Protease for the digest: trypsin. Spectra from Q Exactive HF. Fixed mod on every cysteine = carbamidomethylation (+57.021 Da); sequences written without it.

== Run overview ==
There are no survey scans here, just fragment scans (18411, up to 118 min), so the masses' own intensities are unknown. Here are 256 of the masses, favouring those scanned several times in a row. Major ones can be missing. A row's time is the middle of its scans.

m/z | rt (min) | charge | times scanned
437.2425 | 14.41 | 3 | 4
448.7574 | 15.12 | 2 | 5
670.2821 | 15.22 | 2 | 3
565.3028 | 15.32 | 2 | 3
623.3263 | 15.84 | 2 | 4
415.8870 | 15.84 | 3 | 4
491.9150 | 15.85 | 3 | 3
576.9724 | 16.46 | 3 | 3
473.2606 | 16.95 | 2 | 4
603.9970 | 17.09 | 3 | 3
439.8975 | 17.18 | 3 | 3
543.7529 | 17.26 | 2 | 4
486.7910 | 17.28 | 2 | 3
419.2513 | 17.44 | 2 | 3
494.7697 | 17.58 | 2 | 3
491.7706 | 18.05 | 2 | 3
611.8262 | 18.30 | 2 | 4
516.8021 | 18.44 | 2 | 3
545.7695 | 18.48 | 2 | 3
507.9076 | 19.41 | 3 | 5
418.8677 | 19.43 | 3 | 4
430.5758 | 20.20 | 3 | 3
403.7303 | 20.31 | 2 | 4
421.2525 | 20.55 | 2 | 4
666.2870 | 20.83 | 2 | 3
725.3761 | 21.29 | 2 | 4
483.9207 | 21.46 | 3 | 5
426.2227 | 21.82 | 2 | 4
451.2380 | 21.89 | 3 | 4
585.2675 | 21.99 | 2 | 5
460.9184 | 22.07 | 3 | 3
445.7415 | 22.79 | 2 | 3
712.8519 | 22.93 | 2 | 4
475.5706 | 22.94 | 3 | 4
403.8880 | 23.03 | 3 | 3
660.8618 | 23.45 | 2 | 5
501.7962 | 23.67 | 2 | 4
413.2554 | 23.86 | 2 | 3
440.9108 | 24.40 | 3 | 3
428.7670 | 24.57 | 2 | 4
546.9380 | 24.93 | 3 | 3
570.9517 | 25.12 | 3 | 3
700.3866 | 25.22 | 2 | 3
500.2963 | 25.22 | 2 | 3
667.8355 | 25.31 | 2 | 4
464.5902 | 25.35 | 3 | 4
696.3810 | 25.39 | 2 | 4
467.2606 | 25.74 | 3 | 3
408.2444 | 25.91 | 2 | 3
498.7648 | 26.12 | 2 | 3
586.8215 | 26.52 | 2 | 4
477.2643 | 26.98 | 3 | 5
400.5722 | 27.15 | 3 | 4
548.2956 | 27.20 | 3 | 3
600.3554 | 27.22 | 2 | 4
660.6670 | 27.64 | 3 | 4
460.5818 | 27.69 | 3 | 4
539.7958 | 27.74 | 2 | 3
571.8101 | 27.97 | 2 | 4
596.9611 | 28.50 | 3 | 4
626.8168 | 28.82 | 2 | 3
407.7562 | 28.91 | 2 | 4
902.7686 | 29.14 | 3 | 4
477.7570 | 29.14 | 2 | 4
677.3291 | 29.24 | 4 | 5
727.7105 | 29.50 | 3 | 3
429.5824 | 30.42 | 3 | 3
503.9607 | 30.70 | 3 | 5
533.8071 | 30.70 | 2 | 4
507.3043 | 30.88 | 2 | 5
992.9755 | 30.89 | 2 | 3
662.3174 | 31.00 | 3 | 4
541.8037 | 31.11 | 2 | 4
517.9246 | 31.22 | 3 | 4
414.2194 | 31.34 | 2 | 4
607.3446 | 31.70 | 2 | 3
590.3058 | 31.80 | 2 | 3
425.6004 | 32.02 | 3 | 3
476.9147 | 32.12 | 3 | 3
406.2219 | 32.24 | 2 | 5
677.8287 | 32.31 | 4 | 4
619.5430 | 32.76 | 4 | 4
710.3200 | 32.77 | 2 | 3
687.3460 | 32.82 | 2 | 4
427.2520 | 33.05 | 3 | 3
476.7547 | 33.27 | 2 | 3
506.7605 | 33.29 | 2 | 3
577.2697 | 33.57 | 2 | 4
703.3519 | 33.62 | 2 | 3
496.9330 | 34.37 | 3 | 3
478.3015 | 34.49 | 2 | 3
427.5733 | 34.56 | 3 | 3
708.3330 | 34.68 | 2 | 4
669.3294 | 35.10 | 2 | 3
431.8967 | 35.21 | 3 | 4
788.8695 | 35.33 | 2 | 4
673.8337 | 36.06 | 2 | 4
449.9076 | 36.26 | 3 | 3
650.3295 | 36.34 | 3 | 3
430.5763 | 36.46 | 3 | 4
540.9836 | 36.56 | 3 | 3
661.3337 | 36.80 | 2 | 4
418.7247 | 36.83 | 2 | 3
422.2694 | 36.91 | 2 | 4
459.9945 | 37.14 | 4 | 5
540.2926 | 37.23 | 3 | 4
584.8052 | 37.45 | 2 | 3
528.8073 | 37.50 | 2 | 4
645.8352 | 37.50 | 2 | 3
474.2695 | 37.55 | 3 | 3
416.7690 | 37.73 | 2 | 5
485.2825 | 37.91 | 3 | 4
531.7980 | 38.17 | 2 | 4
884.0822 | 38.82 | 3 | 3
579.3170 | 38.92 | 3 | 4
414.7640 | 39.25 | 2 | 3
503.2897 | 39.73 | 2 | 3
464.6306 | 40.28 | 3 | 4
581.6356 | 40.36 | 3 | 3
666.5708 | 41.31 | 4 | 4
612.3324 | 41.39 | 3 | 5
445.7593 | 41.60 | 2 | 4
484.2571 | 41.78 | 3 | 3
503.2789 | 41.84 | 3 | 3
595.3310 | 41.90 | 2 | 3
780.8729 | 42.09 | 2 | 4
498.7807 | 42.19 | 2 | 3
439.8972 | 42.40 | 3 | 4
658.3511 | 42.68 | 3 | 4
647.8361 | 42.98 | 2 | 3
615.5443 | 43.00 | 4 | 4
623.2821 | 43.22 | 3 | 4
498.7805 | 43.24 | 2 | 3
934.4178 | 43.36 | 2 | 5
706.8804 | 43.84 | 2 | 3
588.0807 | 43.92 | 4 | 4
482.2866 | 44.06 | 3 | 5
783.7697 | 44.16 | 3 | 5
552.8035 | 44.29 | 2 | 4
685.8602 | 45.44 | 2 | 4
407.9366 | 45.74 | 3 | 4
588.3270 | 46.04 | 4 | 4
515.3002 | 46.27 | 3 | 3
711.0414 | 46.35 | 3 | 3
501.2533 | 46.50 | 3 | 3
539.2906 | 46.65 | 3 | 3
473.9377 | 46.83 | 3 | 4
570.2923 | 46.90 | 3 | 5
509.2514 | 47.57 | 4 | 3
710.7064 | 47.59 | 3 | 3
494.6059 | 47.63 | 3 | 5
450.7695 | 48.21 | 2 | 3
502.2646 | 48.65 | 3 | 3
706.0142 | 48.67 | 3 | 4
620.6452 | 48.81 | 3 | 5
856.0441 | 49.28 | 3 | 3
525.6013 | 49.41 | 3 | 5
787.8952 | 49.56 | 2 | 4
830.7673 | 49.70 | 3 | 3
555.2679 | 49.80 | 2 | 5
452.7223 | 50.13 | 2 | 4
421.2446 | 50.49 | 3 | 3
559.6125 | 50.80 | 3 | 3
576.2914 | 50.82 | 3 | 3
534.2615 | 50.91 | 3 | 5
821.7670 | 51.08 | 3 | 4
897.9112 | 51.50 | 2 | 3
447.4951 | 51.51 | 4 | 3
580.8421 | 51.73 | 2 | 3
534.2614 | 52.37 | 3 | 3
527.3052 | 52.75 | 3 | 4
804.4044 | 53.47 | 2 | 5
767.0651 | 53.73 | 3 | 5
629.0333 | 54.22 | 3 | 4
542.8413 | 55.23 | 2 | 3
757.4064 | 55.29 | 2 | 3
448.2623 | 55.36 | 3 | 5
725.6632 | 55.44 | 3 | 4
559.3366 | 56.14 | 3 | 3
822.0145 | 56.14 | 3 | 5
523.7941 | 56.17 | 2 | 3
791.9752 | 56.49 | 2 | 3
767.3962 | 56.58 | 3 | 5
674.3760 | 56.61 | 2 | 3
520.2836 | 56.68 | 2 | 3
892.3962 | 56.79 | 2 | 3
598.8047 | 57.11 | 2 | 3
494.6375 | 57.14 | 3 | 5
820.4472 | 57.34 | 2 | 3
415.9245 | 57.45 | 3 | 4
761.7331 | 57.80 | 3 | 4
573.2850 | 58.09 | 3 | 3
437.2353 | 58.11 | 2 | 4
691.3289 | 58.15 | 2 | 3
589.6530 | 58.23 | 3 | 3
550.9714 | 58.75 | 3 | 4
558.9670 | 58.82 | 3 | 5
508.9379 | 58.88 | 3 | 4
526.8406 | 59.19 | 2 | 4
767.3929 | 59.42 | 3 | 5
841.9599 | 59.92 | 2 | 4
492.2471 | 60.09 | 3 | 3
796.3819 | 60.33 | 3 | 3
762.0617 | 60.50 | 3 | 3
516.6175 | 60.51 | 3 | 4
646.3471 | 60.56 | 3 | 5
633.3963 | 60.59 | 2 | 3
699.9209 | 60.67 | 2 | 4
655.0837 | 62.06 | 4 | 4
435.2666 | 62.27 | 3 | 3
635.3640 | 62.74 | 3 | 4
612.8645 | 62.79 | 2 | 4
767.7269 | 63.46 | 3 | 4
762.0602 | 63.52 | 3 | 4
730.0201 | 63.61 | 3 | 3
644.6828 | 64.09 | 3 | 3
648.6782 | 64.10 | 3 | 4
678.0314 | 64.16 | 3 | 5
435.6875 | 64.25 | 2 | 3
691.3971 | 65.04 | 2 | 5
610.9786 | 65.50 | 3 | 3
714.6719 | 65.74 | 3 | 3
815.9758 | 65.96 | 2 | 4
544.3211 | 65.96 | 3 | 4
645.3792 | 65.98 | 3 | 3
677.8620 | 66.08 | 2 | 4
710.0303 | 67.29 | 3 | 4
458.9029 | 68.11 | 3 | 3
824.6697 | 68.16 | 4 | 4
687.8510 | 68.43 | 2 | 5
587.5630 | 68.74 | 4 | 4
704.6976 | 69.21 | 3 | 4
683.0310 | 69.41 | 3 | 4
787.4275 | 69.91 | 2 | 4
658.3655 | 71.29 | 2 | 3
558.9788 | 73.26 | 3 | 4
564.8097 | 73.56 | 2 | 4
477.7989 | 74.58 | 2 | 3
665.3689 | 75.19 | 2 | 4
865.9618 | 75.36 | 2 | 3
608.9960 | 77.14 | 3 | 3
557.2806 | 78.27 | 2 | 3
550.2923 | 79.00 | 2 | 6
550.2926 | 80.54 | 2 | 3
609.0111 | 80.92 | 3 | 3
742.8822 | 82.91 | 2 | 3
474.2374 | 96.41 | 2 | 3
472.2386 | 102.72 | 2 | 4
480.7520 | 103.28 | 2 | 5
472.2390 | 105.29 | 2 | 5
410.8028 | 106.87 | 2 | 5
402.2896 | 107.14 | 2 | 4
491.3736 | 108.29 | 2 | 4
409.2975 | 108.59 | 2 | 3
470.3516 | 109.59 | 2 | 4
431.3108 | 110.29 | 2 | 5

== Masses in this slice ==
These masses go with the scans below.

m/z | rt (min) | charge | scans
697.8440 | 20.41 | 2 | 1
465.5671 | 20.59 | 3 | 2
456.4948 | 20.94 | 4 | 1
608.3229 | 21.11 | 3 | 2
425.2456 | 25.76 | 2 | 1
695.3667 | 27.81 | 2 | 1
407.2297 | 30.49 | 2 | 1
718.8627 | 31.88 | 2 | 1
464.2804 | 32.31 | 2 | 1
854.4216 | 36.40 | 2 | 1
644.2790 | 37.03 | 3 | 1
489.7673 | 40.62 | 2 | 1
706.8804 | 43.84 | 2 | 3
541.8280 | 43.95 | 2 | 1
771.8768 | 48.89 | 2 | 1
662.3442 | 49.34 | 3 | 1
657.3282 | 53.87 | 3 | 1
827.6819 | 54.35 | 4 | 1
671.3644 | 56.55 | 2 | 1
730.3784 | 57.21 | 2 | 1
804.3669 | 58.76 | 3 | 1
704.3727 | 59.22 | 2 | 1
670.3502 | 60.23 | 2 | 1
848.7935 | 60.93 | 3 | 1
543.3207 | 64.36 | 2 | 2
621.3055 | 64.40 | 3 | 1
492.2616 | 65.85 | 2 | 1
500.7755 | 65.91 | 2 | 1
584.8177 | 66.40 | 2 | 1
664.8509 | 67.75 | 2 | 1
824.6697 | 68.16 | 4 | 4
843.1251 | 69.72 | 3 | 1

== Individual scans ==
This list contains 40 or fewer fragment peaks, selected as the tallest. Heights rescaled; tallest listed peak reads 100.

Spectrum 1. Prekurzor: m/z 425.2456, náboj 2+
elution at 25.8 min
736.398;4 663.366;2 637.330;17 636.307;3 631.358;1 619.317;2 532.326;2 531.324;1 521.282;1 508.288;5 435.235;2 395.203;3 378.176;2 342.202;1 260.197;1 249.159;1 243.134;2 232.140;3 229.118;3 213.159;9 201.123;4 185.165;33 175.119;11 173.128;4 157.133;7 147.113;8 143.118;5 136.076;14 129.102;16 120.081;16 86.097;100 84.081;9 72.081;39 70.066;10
Peak labels: y1 = 175.119, y2 = 232.140, y3 = 395.203, y4 = 508.288, y5 = 637.330, y6 = 736.398, b2 = 213.159, b3 = 342.202, y3-NH3 = 378.176, y5-H2O = 619.317, a2 = 185.165, internal-VE-CO = 201.123, internal-VE = 229.118, internal-EI = 243.134, imm V = 72.081, imm L/I = 86.097, imm Y = 136.076
Top hit: IVEIYGR, 95%

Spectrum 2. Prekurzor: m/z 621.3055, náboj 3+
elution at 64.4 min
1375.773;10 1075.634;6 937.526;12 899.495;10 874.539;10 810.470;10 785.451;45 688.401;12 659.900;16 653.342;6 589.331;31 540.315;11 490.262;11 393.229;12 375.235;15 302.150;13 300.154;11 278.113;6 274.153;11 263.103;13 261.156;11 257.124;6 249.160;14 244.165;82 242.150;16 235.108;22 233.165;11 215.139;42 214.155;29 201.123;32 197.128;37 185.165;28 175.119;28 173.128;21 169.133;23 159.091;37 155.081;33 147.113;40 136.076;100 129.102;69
Peak labels: y1 = 175.119, y3 = 375.235, y4 = 490.262, y5 = 589.331, y6 = 688.401, y7 = 785.451, y7^2 = 393.229, y8 = 899.495, b3 = 257.124, imm Y = 136.076, imm W = 159.091
Top hit: AANCPWVYNPVVDLSR as its M+1 isotope, 90%; AAN[Deamidated]CPWVYNPVVDLSR, 5%
The 1 Da shift has two readings: isotope or deamidation.

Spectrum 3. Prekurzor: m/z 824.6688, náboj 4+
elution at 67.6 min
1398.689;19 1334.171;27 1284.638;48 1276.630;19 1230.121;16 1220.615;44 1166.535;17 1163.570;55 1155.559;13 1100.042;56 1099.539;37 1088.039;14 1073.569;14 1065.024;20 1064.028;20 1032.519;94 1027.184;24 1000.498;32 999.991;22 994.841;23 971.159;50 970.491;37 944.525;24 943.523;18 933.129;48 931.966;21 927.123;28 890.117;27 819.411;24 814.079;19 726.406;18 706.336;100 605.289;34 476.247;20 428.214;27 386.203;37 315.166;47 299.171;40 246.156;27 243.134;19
Peak labels: y2 = 246.156, y4 = 476.247, y5 = 605.289, y6 = 706.336, y7 = 819.411, y11 = 1276.630, y17^2 = 999.991, y18^2 = 1064.028, y19^2 = 1099.539, y22^2 = 1284.638, y23^2 = 1334.171, y24^2 = 1398.689, y25^3 = 970.491, b3 = 315.166, b4 = 386.203, b22-NH3^2 = 1230.121, internal-LE = 243.134, internal-NAL = 299.171, internal-NALE = 428.214, y17^2 iso1 = 1000.498, y19^2 iso1 = 1100.042
Top hit: TVNALEVELQAQHNLRDSLENTLTETEAR as its M+1 isotope, 85%; other, 15%

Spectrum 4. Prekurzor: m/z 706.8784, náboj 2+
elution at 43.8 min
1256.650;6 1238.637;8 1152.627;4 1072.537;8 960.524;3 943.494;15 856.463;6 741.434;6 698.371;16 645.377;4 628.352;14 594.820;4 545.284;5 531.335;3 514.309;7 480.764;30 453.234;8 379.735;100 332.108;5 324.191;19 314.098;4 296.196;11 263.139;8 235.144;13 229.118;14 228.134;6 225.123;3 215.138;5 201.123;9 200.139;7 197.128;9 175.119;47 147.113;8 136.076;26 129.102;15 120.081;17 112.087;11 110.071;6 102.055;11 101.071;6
Peak labels: y1 = 175.119, y4 = 531.335, y5 = 645.377, y6^2 = 379.735, y8 = 960.524, y8^2 = 480.764, y9^2 = 545.284, y10^2 = 594.820, b2 = 225.123, b3 = 324.191, b4 = 453.234, b11 = 1238.637, y4-NH3 = 514.309, y5-NH3 = 628.352, y6-NH3 = 741.434, y7-NH3 = 856.463, y8-NH3 = 943.494, y9-NH3 = 1072.537, a2 = 197.128, a3 = 296.196, p-NH3^2 = 698.371, internal-IN-CO = 200.139, internal-SL = 201.123, internal-IN = 228.134, internal-VE = 229.118, internal-ESD-H2O = 314.098, internal-ESD = 332.108, imm Q = 101.071, imm E = 102.055, imm R-NH3 = 112.087
Top hit: [Gln->pyro-Glu]-QLVESDINSLRR, 99%

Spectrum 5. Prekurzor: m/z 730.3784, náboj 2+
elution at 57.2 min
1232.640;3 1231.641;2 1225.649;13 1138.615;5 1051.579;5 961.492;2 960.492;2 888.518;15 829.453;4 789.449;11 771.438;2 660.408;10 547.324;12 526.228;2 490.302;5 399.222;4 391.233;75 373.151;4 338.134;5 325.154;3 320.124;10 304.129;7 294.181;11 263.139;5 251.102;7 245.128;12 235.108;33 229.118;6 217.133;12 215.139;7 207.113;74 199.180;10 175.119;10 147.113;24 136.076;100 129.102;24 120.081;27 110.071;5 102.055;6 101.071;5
Peak labels: y1 = 147.113, y2 = 294.181, y3 = 391.233, y4 = 490.302, y5 = 547.324, y6 = 660.408, y7 = 789.449, y8 = 888.518, y9 = 1051.579, y10 = 1138.615, y11 = 1225.649, b2 = 235.108, y1-H2O = 129.102, y7-H2O = 771.438, b3-H2O = 304.129, a2 = 207.113, internal-PF-CO = 217.133, internal-VE = 229.118, internal-PF = 245.128, internal-YS = 251.102, internal-YV = 263.139, internal-YSS-H2O = 320.124, internal-YSS = 338.134, internal-VELG = 399.222, imm E = 102.055, imm F = 120.081, imm Y = 136.076
Top hit: AYSSYVELGVPFK, 99%

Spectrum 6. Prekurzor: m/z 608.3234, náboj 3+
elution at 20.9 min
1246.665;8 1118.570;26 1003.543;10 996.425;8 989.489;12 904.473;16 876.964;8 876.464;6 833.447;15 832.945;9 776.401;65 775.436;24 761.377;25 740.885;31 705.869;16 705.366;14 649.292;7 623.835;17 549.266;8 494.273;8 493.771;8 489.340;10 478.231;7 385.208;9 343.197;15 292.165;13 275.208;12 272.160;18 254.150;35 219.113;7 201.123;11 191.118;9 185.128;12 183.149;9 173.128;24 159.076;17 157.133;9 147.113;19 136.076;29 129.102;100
Peak labels: y1 = 147.113, y2 = 275.208, y4 = 489.340, y7 = 775.436, y8 = 904.473, y9 = 1003.543, y10 = 1118.570, y11 = 1246.665, y11^2 = 623.835, y12^2 = 705.366, y13^2 = 740.885, y14^2 = 776.401, y15^2 = 832.945, y16^2 = 876.464, b2 = 159.076, b3 = 272.160, b4 = 343.197, y1-H2O = 129.102, b3-H2O = 254.150, internal-IA-CO = 157.133, internal-SI-CO = 173.128, internal-IA = 185.128, internal-SI = 201.123, internal-YK = 292.165, internal-AYKD = 478.231, imm Y = 136.076, y12^2 iso1 = 705.869, y15^2 iso1 = 833.447, y16^2 iso1 = 876.964
Top hit: ASIAAYKDVEGNDTLKK, 99%

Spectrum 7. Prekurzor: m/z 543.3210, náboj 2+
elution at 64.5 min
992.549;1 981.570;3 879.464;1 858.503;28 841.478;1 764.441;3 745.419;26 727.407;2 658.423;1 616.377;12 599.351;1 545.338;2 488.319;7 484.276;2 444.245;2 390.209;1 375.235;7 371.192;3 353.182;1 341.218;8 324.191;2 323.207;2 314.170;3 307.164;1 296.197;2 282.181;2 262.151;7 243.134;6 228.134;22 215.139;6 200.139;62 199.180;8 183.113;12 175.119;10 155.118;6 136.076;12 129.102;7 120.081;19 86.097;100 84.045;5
Peak labels: y1 = 175.119, y2 = 262.151, y3 = 375.235, y4 = 488.319, y5 = 616.377, y6 = 745.419, y7 = 858.503, b2 = 228.134, b3 = 341.218, y5-NH3 = 599.351, y6-H2O = 727.407, y7-NH3 = 841.478, b3-H2O = 323.207, b3-NH3 = 324.191, a2 = 200.139, internal-LE-CO = 215.139, internal-LE = 243.134, internal-LEQ-H2O = 353.182, internal-LEQ = 371.192, internal-LLEQ = 484.276, imm E-H2O = 84.045, imm L/I = 86.097
Top hit: NLLEQLISR, 99%

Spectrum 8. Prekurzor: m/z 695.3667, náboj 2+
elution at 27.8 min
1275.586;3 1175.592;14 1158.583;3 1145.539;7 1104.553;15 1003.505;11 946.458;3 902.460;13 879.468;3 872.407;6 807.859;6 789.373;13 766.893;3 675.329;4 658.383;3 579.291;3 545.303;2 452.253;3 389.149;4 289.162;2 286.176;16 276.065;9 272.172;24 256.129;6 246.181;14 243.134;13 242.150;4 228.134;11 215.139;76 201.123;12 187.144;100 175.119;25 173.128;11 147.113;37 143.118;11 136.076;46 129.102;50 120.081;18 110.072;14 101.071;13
Peak labels: y1 = 147.113, y2 = 246.181, y6 = 675.329, y7 = 789.373, y8 = 902.460, y9 = 1003.505, y10 = 1104.553, y11 = 1175.592, b2 = 215.139, b3 = 286.176, y1-H2O = 129.102, y11-H2O^2 = 579.291, a2 = 187.144, internal-LN = 228.134
Top hit: TLATTLNNEADVK, 99%

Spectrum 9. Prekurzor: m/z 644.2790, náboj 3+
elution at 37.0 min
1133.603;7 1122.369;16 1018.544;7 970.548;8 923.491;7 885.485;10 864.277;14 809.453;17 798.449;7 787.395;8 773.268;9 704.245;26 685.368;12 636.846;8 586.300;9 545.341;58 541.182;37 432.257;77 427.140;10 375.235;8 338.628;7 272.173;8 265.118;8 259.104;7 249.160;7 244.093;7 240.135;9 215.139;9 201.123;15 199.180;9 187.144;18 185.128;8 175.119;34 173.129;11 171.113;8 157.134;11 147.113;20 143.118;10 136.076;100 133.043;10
Peak labels: y1 = 175.119, y3 = 375.235, y4 = 432.257, y5 = 545.341, y7 = 809.453, y8 = 923.491, b3 = 427.140, b4 = 541.182, b5 = 704.245, b6 = 864.277, b9 = 1122.369, internal-LG-CO = 143.118, internal-LG = 171.113, internal-SL-CO = 173.129, internal-TL-CO = 187.144, internal-SL = 201.123, internal-TL = 215.139, internal-SGN = 259.104, internal-YT = 265.118, imm C(cam) = 133.043, imm Y = 136.076
Top hit: [Acetyl]-SCHNYCSGNYTLGSLR, 99%

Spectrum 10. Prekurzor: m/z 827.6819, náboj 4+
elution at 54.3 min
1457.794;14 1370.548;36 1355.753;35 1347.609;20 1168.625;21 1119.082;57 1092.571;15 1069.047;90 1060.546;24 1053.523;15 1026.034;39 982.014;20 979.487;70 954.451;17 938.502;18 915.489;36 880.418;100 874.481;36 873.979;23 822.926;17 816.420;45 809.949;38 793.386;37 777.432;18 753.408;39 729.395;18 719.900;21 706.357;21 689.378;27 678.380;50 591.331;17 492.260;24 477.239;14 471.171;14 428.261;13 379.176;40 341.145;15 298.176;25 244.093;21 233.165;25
Peak labels: y11^2 = 689.378, y12^2 = 753.408, y13^2 = 809.949, y14^2 = 873.979, y15^2 = 938.502, y16^2 = 982.014, y18^2 = 1069.047, b3-H2O = 341.145, b4-NH3 = 471.171, b8-NH3 = 954.451, b8-H2O^2 = 477.239, b9-NH3 = 1053.523, p-NH3^4 = 822.926, y14^2 iso1 = 874.481
Top hit: QTEELNKQVVSSSEQLQSYQAEIIELRR as its M+2 isotope, 80%; QTEELN[Deamidated]KQVVSSSEQLQSYQAEIIELRR as its M+1 isotope, 5%; other, 15%
The 1 Da shift has two readings: isotope or deamidation.

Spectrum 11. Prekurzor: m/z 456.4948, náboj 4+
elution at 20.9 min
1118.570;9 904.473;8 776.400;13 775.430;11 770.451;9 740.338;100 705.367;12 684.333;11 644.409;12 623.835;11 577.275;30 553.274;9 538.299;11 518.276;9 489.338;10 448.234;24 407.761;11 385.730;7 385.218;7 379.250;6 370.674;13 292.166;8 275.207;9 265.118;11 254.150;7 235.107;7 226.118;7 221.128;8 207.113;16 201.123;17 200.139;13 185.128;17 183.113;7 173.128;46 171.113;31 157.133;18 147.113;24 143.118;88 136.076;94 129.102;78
The same neutral mass as scan 6, at another charge and at about the same time. The peaks in common include that scan's y2, y4, y7, y8, y10, y11^2, y12^2 and y14^2.
Peak labels: y1 = 147.113, y2 = 275.207, y4 = 489.338, y7 = 775.430, y8 = 904.473, y10 = 1118.570, y11^2 = 623.835, y12^2 = 705.367, y14^2 = 776.400, b11^2 = 553.274, y1-H2O = 129.102, b3-H2O = 254.150, imm Y = 136.076
Top hit: ASIAAYKDVEGNDTLKK, 99%

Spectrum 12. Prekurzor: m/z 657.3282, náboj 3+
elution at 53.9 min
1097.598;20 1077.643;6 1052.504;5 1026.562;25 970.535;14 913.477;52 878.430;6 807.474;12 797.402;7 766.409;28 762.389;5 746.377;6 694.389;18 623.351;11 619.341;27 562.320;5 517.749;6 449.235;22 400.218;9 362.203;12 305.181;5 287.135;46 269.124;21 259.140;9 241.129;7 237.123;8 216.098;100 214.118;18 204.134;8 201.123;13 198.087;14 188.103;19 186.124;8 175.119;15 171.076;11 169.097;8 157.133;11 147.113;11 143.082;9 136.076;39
Peak labels: y1 = 175.119, y5 = 623.351, y6 = 694.389, y7 = 807.474, y8 = 970.535, y12^2 = 746.377, y14^2 = 878.430, b2 = 214.118, a2 = 186.124, imm Y = 136.076
Top hit: VNYTYDDKYLASFTIR as its M+1 isotope, 90%

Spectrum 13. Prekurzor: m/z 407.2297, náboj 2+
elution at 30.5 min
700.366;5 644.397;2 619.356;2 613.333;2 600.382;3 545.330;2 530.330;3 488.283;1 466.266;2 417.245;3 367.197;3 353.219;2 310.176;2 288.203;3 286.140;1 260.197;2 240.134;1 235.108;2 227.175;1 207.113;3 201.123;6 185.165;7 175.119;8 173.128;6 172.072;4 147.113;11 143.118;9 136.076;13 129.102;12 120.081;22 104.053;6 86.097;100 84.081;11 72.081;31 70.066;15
Peak labels: y1 = 147.113, y2 = 310.176, y3 = 367.197, y4 = 466.266, y5 = 613.333, y6 = 700.366, b2 = 201.123, y1-H2O = 129.102, a2 = 173.128, internal-SF-CO = 207.113, internal-SF = 235.108, imm V = 72.081, imm K-NH3 = 84.081, imm L/I = 86.097, imm F = 120.081, imm Y = 136.076
Top hit: ISFVGYK, 95%

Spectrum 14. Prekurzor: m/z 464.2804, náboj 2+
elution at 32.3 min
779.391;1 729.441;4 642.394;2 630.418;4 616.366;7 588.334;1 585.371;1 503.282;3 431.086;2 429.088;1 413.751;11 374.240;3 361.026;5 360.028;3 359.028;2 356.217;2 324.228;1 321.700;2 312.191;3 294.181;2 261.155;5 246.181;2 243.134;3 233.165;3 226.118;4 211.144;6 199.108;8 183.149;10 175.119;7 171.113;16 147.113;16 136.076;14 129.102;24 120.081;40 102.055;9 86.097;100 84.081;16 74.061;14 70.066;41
Peak labels: y1 = 147.113, y2 = 261.155, y3 = 374.240, y4 = 503.282, y5 = 616.366, y7^2 = 413.751, b2 = 199.108, b3 = 312.191, y1-H2O = 129.102, b3-H2O = 294.181, a1 = 74.061, a2 = 171.113, internal-PL-CO = 183.149, internal-PL = 211.144, internal-LE = 243.134, internal-PLL = 324.228, internal-LLE = 356.217, imm P = 70.066, imm K-NH3 = 84.081, imm L/I = 86.097, imm E = 102.055
Top hit: TPLLELNK, 99%

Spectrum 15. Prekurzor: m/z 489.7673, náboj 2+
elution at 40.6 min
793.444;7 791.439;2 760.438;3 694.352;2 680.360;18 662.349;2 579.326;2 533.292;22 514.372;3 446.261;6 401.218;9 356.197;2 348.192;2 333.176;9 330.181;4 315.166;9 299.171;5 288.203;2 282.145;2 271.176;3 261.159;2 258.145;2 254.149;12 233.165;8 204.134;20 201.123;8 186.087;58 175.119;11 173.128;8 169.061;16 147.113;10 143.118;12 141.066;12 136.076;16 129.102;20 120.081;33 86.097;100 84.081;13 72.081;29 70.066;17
Peak labels: y1 = 147.113, y2 = 204.134, y3 = 333.176, y4 = 446.261, y5 = 533.292, y6 = 680.360, y7 = 793.444, b2 = 186.087, b3 = 299.171, y1-H2O = 129.102, y3-H2O = 315.166, y5-H2O^2 = 258.145, y6-H2O = 662.349, b2-NH3 = 169.061, b3-NH3 = 282.145, a3 = 271.176, internal-SL-CO = 173.128, internal-SL = 201.123, internal-LF-CO = 233.165, internal-LF = 261.159, internal-LFS-H2O = 330.181, internal-LFS = 348.192, imm K-NH3 = 84.081, imm L/I = 86.097, imm F = 120.081
Top hit: ANLFSLEGK, 99%

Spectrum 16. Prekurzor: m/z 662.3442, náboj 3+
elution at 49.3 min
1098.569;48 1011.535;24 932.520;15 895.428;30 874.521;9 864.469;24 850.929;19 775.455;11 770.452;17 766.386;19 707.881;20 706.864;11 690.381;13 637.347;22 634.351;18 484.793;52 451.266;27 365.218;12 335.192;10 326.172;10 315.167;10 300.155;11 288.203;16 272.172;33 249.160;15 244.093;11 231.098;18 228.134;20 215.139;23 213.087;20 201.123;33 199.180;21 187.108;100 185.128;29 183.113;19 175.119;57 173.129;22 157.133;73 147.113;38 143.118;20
Peak labels: none
Top hit: no peptide assigned

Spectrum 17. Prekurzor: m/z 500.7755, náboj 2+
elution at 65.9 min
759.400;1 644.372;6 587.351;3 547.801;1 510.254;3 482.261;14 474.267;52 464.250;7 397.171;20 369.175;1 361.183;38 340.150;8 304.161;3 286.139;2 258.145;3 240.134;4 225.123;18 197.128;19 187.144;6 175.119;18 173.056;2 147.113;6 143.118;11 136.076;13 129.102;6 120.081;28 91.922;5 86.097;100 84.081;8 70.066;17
Peak labels: y1 = 175.119, y2 = 304.161, y3 = 361.183, y4 = 474.267, y5 = 587.351, y6 = 644.372, y7 = 759.400, b2-NH3 = 225.123, b3-NH3 = 340.150, b4-NH3 = 397.171, b5-NH3 = 510.254, internal-DG = 173.056, internal-LDG = 286.139, imm L/I = 86.097
Top hit: QLDGILGER, 99%

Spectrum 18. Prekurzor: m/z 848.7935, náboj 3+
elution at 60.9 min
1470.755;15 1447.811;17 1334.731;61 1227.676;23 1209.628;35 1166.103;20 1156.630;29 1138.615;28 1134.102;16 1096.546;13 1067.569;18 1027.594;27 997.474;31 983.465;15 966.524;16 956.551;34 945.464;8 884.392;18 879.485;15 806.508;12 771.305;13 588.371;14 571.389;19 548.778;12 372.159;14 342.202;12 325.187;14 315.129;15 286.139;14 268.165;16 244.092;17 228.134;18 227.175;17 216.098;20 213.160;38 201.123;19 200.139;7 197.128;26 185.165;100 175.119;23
Peak labels: y5 = 588.371, y7 = 879.485, y8 = 966.524, y9 = 1067.569, y10 = 1138.615, y12 = 1334.731, y13 = 1447.811, y21^2 = 1166.103, b2 = 213.160, b9 = 983.465, b10 = 1096.546, b10^2 = 548.778, b11 = 1209.628, y21-CH4SO^2 = 1134.102, a2 = 185.165, internal-PV = 197.128, internal-LS = 201.123, internal-QS = 216.098, internal-II = 227.175, internal-PVA = 268.165, internal-LGD = 286.139
Top hit: VLGDLSM[Oxidation]NHIIPVATSYQSQLLK as its M+1 isotope, 90%

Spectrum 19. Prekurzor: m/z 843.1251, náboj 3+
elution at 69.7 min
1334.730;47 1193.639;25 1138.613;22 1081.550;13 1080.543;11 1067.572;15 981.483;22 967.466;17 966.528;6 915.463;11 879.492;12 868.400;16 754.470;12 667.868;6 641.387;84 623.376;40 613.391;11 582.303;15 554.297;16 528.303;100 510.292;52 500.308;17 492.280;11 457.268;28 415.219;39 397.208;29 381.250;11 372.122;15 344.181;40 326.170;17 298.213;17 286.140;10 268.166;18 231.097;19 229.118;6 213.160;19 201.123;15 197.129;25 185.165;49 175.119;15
Peak labels: y7 = 879.492, y8 = 966.528, y9 = 1067.572, y10 = 1138.613, y12 = 1334.730, y12^2 = 667.868, b2 = 213.160, b9 = 967.466, b10 = 1080.543, b11 = 1193.639, a2 = 185.165, internal-PVA = 268.166, internal-LGD = 286.140, internal-IPVA = 381.250, b10 iso1 = 1081.550
Top hit: VLGDLSMNHIIPVATSYQSQLLK, 90%

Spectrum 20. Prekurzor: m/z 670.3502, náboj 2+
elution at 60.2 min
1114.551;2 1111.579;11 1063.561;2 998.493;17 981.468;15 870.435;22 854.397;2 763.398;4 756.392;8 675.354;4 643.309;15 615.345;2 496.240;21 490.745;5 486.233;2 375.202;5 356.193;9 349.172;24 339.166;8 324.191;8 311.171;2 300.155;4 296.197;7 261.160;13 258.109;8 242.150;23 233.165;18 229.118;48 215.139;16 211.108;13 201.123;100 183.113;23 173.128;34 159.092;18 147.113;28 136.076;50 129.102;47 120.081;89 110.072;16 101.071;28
Peak labels: y1 = 147.113, y3 = 349.172, y4 = 496.240, y5 = 643.309, y6 = 756.392, y7 = 870.435, y8 = 998.493, y9 = 1111.579, b2 = 229.118, y1-H2O = 129.102, y8-NH3 = 981.468, y8-H2O^2 = 490.745, b2-H2O = 211.108, b3-H2O = 324.191, a2 = 201.123, internal-LF-CO = 233.165, internal-IQ = 242.150, internal-LF = 261.160, internal-IQN = 356.193, internal-NLF = 375.202, imm Q = 101.071, imm F = 120.081
Top hit: EVIQNLFFSDK, 99%

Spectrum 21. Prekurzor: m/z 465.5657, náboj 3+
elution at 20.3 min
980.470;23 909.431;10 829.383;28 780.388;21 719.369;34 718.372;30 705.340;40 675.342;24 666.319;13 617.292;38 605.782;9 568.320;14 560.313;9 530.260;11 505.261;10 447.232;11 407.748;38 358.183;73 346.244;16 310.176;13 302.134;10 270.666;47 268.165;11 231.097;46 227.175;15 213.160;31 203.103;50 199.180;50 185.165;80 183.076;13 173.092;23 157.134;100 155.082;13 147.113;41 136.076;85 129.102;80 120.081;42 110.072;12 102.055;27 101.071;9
Peak labels: y1 = 147.113, y3 = 346.244, y7 = 780.388, y8 = 909.431, y9 = 980.470, y11^2 = 605.782, y1-H2O = 129.102, b3-H2O = 268.165, a2 = 157.134, internal-TEA = 302.134, imm E = 102.055, imm F = 120.081
Top hit: ALTEAEGDFDKAK, 99%

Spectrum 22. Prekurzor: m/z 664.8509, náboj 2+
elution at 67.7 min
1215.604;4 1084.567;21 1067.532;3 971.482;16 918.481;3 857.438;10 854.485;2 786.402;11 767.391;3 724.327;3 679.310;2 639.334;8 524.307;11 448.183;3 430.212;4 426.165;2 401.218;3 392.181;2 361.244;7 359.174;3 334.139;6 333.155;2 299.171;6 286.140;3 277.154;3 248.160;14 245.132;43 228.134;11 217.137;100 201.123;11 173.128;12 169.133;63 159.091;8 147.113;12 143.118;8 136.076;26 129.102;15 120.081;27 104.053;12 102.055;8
Peak labels: y1 = 147.113, y2 = 248.160, y3 = 361.244, y4 = 524.307, y5 = 639.334, y6 = 786.402, y7 = 857.438, y8 = 971.482, y9 = 1084.567, y10 = 1215.604, b2 = 245.132, y1-H2O = 129.102, y9-NH3 = 1067.532, a2 = 217.137, internal-LN = 228.134, internal-YL = 277.154, internal-LNA = 299.171, internal-NAF = 333.155, internal-AFD = 334.139, internal-MLN = 359.174, internal-DYL = 392.181, internal-FDY = 426.165, internal-MLNA = 430.212, internal-NAFD = 448.183, imm M = 104.053, imm F = 120.081, imm Y = 136.076
Top hit: IMLNAFDYLTK, 99%

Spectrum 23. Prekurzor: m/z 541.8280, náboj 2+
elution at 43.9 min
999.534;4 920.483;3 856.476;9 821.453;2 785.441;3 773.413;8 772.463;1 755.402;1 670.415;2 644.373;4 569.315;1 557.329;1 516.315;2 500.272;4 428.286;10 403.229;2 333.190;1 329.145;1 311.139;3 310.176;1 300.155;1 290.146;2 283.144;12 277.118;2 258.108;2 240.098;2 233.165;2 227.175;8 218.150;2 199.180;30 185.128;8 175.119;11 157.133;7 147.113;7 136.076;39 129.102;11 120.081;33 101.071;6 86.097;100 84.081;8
Peak labels: y1 = 147.113, y2 = 218.150, y4 = 428.286, y5 = 557.329, y6 = 670.415, y7 = 785.441, y8 = 856.476, b2 = 227.175, y1-H2O = 129.102, a2 = 199.180, internal-IA-CO = 157.133, internal-IA = 185.128, internal-IAD = 300.155, imm K-NH3 = 84.081, imm L/I = 86.097
Top hit: LIADIEPLAK, 99%

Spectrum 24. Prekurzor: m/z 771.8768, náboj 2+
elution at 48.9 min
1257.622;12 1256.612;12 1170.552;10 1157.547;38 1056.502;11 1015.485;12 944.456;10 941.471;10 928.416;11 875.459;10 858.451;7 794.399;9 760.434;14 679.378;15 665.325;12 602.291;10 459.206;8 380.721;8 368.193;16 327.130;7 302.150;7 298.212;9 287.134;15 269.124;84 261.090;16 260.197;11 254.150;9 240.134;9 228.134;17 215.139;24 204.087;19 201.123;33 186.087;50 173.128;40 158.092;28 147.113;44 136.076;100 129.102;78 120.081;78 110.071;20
Peak labels: y1 = 147.113, y2 = 260.197, y6 = 679.378, y7 = 794.399, y8 = 941.471, y9 = 1056.502, y10 = 1157.547, y1-H2O = 129.102, b4-H2O = 368.193, imm F = 120.081
Top hit: NGTITDFDGNFTIK, 99%

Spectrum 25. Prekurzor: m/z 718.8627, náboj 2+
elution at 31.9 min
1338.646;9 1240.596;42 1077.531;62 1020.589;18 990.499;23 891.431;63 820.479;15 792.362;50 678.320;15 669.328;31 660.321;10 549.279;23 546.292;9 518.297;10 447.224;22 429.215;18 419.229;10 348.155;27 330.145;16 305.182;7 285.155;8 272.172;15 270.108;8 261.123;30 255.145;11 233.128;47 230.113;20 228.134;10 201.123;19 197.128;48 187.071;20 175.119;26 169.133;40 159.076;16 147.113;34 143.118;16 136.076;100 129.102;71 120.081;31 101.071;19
Peak labels: y1 = 175.119, y2 = 272.172, y5 = 549.279, y6 = 678.320, y7 = 792.362, y8 = 891.431, y9 = 990.499, y10 = 1077.531, y11 = 1240.596, y12^2 = 669.328, b2 = 197.128, b4 = 447.224, b5 = 546.292, y2-NH3 = 255.145, b4-H2O = 429.215, a2 = 169.133, a4 = 419.229, a5 = 518.297, internal-EG-CO = 159.076, internal-EG = 187.071, internal-PY-CO = 233.128, internal-PY = 261.123, internal-PYS-H2O = 330.145, internal-PYS = 348.155, imm Y = 136.076
Top hit: VPYSVVNEGGYPR, 99%

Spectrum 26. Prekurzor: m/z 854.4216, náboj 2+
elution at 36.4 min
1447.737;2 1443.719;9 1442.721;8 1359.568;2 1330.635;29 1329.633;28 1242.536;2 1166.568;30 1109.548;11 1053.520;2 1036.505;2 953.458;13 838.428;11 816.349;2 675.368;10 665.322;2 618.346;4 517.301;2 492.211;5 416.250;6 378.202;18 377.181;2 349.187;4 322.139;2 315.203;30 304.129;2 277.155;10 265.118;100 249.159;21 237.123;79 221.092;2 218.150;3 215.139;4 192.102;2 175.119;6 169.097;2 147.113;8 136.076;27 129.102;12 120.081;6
Peak labels: y1 = 147.113, y2 = 218.150, y3 = 315.203, y4 = 416.250, y5 = 517.301, y6 = 618.346, y7 = 675.368, y8 = 838.428, y9 = 953.458, y11 = 1109.548, y12 = 1166.568, y13 = 1329.633, y13^2 = 665.322, y14 = 1442.721, b2 = 265.118, b3 = 378.202, y1-H2O = 129.102, a2 = 237.123, internal-PA = 169.097, internal-YG = 221.092, internal-YI-CO = 249.159, internal-YI = 277.155, internal-YGT-H2O = 304.129, internal-YGT = 322.139, internal-YGGV = 377.181, imm Y = 136.076, y13 iso1 = 1330.635, y14 iso1 = 1443.719
Top hit: TYIYGGVDYGTTTPAK as its M+1 isotope, 99%

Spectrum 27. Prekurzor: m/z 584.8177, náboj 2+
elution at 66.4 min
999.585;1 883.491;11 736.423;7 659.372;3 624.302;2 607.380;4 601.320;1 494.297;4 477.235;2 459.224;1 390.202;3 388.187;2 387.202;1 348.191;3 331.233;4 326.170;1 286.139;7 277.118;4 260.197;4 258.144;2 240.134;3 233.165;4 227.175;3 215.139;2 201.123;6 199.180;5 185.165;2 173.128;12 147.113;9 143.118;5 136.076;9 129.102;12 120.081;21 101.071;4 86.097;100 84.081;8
Peak labels: y1 = 147.113, y2 = 260.197, y3 = 331.233, y4 = 494.297, y5 = 607.380, y6 = 736.423, y7 = 883.491, b3 = 286.139, y1-H2O = 129.102, a3 = 258.144, internal-FE = 277.118, internal-LYA = 348.191, internal-IFE = 390.202, internal-ELYA = 477.235, imm K-NH3 = 84.081, imm L/I = 86.097, imm F = 120.081, imm Y = 136.076
Top hit: GDIFELYALK, 99%

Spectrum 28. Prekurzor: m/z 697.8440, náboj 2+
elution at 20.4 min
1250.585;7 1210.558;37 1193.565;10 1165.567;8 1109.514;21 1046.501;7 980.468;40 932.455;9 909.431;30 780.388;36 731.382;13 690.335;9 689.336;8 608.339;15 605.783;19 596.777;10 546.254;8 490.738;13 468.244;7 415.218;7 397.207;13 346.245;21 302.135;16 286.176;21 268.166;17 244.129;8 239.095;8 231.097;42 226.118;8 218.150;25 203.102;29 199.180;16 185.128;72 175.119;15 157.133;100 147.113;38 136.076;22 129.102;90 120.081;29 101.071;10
The same neutral mass as scan 21, at another charge and at about the same time. The peaks in common include that scan's y1, y3, y7, y8, y9 and y11^2.
Peak labels: y1 = 147.113, y2 = 218.150, y3 = 346.245, y5 = 608.339, y7 = 780.388, y8 = 909.431, y9 = 980.468, y9^2 = 490.738, y10 = 1109.514, y11 = 1210.558, y11^2 = 605.783, b2 = 185.128, b3 = 286.176, b4 = 415.218, y1-H2O = 129.102, y10-H2O^2 = 546.254, y11-H2O^2 = 596.777, b3-H2O = 268.166, b4-H2O = 397.207, b5-H2O = 468.244, a2 = 157.133, p-NH3^2 = 689.336, internal-TE-CO = 203.102, internal-TE = 231.097, internal-DK = 244.129, internal-TEA = 302.135, imm F = 120.081
Top hit: ALTEAEGDFDKAK, 99%

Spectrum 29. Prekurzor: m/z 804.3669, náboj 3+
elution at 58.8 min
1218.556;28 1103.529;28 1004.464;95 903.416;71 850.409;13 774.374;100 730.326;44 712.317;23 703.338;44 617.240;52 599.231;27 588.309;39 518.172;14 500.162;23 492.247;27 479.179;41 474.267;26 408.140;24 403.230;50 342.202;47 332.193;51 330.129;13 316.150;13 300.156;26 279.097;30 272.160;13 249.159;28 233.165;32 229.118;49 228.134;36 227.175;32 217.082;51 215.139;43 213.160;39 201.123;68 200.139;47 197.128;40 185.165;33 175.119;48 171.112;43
Peak labels: y3 = 332.193, y4 = 403.230, y5 = 474.267, y6 = 588.309, y7 = 703.338, y8 = 774.374, y9 = 903.416, y10 = 1004.464, y11 = 1103.529, y12 = 1218.556, b2 = 217.082, b5 = 518.172, b6 = 617.240, b7 = 730.326, b5-H2O = 500.162, b6-H2O = 599.231, b7-H2O = 712.317, internal-VA = 171.112, internal-VI-CO = 185.165, internal-VT = 201.123, internal-VI = 213.160, internal-YD = 279.097, internal-VAE = 300.156, internal-DVT = 316.150, internal-DDV = 330.129, internal-EYD = 408.140, internal-AEYD = 479.179
Top hit: TDADDVIVAEYDVTEADNAAGQK as its M+1 isotope, 99%

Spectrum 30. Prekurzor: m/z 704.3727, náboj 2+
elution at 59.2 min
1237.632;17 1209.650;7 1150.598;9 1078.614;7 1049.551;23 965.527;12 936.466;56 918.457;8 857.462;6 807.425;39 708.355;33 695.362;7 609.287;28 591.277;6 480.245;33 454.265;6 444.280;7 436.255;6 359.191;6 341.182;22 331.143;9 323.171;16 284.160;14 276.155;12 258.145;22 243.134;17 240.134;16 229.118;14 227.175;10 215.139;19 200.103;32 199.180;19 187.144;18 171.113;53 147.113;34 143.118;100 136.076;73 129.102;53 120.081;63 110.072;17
Peak labels: y1 = 147.113, y2 = 276.155, y4 = 480.245, y5 = 609.287, y6 = 708.355, y7 = 807.425, y8 = 936.466, y9 = 1049.551, y10 = 1150.598, y11 = 1237.632, b2 = 171.113, b3 = 258.145, b4 = 359.191, y1-H2O = 129.102, y5-H2O = 591.277, y8-H2O = 918.457, b3-H2O = 240.134, b4-H2O = 341.182, b5-H2O = 454.265, a2 = 143.118, p-H2O^2 = 695.362, internal-TL-CO = 187.144, internal-TL = 215.139, internal-EV = 229.118, internal-LE = 243.134, imm F = 120.081
Top hit: GLSTLEVVEGFEK, 99%

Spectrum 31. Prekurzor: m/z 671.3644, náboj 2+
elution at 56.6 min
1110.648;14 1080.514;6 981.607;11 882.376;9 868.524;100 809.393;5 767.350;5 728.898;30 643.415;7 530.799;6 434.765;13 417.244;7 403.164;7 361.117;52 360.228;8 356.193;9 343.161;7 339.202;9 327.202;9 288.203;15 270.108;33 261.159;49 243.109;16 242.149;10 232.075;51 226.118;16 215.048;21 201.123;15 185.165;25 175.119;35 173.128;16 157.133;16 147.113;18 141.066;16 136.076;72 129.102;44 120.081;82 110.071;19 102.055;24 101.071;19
Peak labels: y1 = 175.119, y2 = 288.203, y3 = 417.244, y5 = 643.415, y7 = 868.524, y7^2 = 434.765, y8 = 981.607, y9 = 1110.648, b2 = 232.075, b3 = 361.117, internal-LPQ = 339.202, internal-CEL = 403.164, imm Q = 101.071, imm E = 102.055
Top hit: ACELPQIIELR, 99%

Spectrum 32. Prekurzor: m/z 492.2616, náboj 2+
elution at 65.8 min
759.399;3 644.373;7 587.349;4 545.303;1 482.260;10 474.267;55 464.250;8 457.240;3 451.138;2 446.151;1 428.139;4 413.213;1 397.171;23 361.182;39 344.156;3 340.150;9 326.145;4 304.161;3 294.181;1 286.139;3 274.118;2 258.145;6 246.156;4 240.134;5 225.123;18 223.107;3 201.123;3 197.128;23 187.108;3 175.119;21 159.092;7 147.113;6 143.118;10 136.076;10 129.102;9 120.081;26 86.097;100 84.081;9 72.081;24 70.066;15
Compared with scan 17, the neutral mass is about 17.03 Da lighter. Recurring here: scan 17's y1, y2, y3, y4, y5, y6 and y7.
Peak labels: y1 = 175.119, y2 = 304.161, y3 = 361.182, y4 = 474.267, y5 = 587.349, y5^2 = 294.181, y6 = 644.373, y7 = 759.399, b2 = 225.123, b3 = 340.150, b4 = 397.171, y3-NH3 = 344.156, y4-NH3 = 457.240, a2 = 197.128, internal-LDG = 286.139, imm L/I = 86.097
Top hit: [Gln->pyro-Glu]-QLDGILGER, 99%

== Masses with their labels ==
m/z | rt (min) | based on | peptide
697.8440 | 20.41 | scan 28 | ALTEAEGDFDKAK
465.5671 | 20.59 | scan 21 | ALTEAEGDFDKAK
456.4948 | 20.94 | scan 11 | ASIAAYKDVEGNDTLKK
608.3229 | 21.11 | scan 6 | ASIAAYKDVEGNDTLKK
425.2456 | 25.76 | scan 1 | IVEIYGR
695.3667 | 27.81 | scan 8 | TLATTLNNEADVK
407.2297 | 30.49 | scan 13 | ISFVGYK
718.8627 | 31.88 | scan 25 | VPYSVVNEGGYPR
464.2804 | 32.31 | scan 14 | TPLLELNK
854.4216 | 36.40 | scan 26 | TYIYGGVDYGTTTPAK as its M+1 isotope
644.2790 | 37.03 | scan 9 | [Acetyl]-SCHNYCSGNYTLGSLR
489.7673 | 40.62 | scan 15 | ANLFSLEGK
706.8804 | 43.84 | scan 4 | [Gln->pyro-Glu]-QLVESDINSLRR
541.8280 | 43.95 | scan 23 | LIADIEPLAK
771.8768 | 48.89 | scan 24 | NGTITDFDGNFTIK
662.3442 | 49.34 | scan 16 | unlabelled
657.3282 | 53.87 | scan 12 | VNYTYDDKYLASFTIR as its M+1 isotope
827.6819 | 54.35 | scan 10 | QTEELNKQVVSSSEQLQSYQAEIIELRR as its M+2 isotope (uncertain)
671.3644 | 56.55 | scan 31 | ACELPQIIELR
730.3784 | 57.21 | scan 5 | AYSSYVELGVPFK
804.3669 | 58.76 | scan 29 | TDADDVIVAEYDVTEADNAAGQK as its M+1 isotope
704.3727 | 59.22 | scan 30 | GLSTLEVVEGFEK
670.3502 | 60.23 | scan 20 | EVIQNLFFSDK
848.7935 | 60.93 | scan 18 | VLGDLSM[Oxidation]NHIIPVATSYQSQLLK as its M+1 isotope
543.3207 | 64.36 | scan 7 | NLLEQLISR
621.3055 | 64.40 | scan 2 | AANCPWVYNPVVDLSR as its M+1 isotope
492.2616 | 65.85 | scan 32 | [Gln->pyro-Glu]-QLDGILGER
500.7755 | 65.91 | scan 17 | QLDGILGER
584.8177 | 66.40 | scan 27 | GDIFELYALK
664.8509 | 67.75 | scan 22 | IMLNAFDYLTK
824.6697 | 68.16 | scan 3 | TVNALEVELQAQHNLRDSLENTLTETEAR as its M+1 isotope
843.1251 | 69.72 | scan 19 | VLGDLSMNHIIPVATSYQSQLLK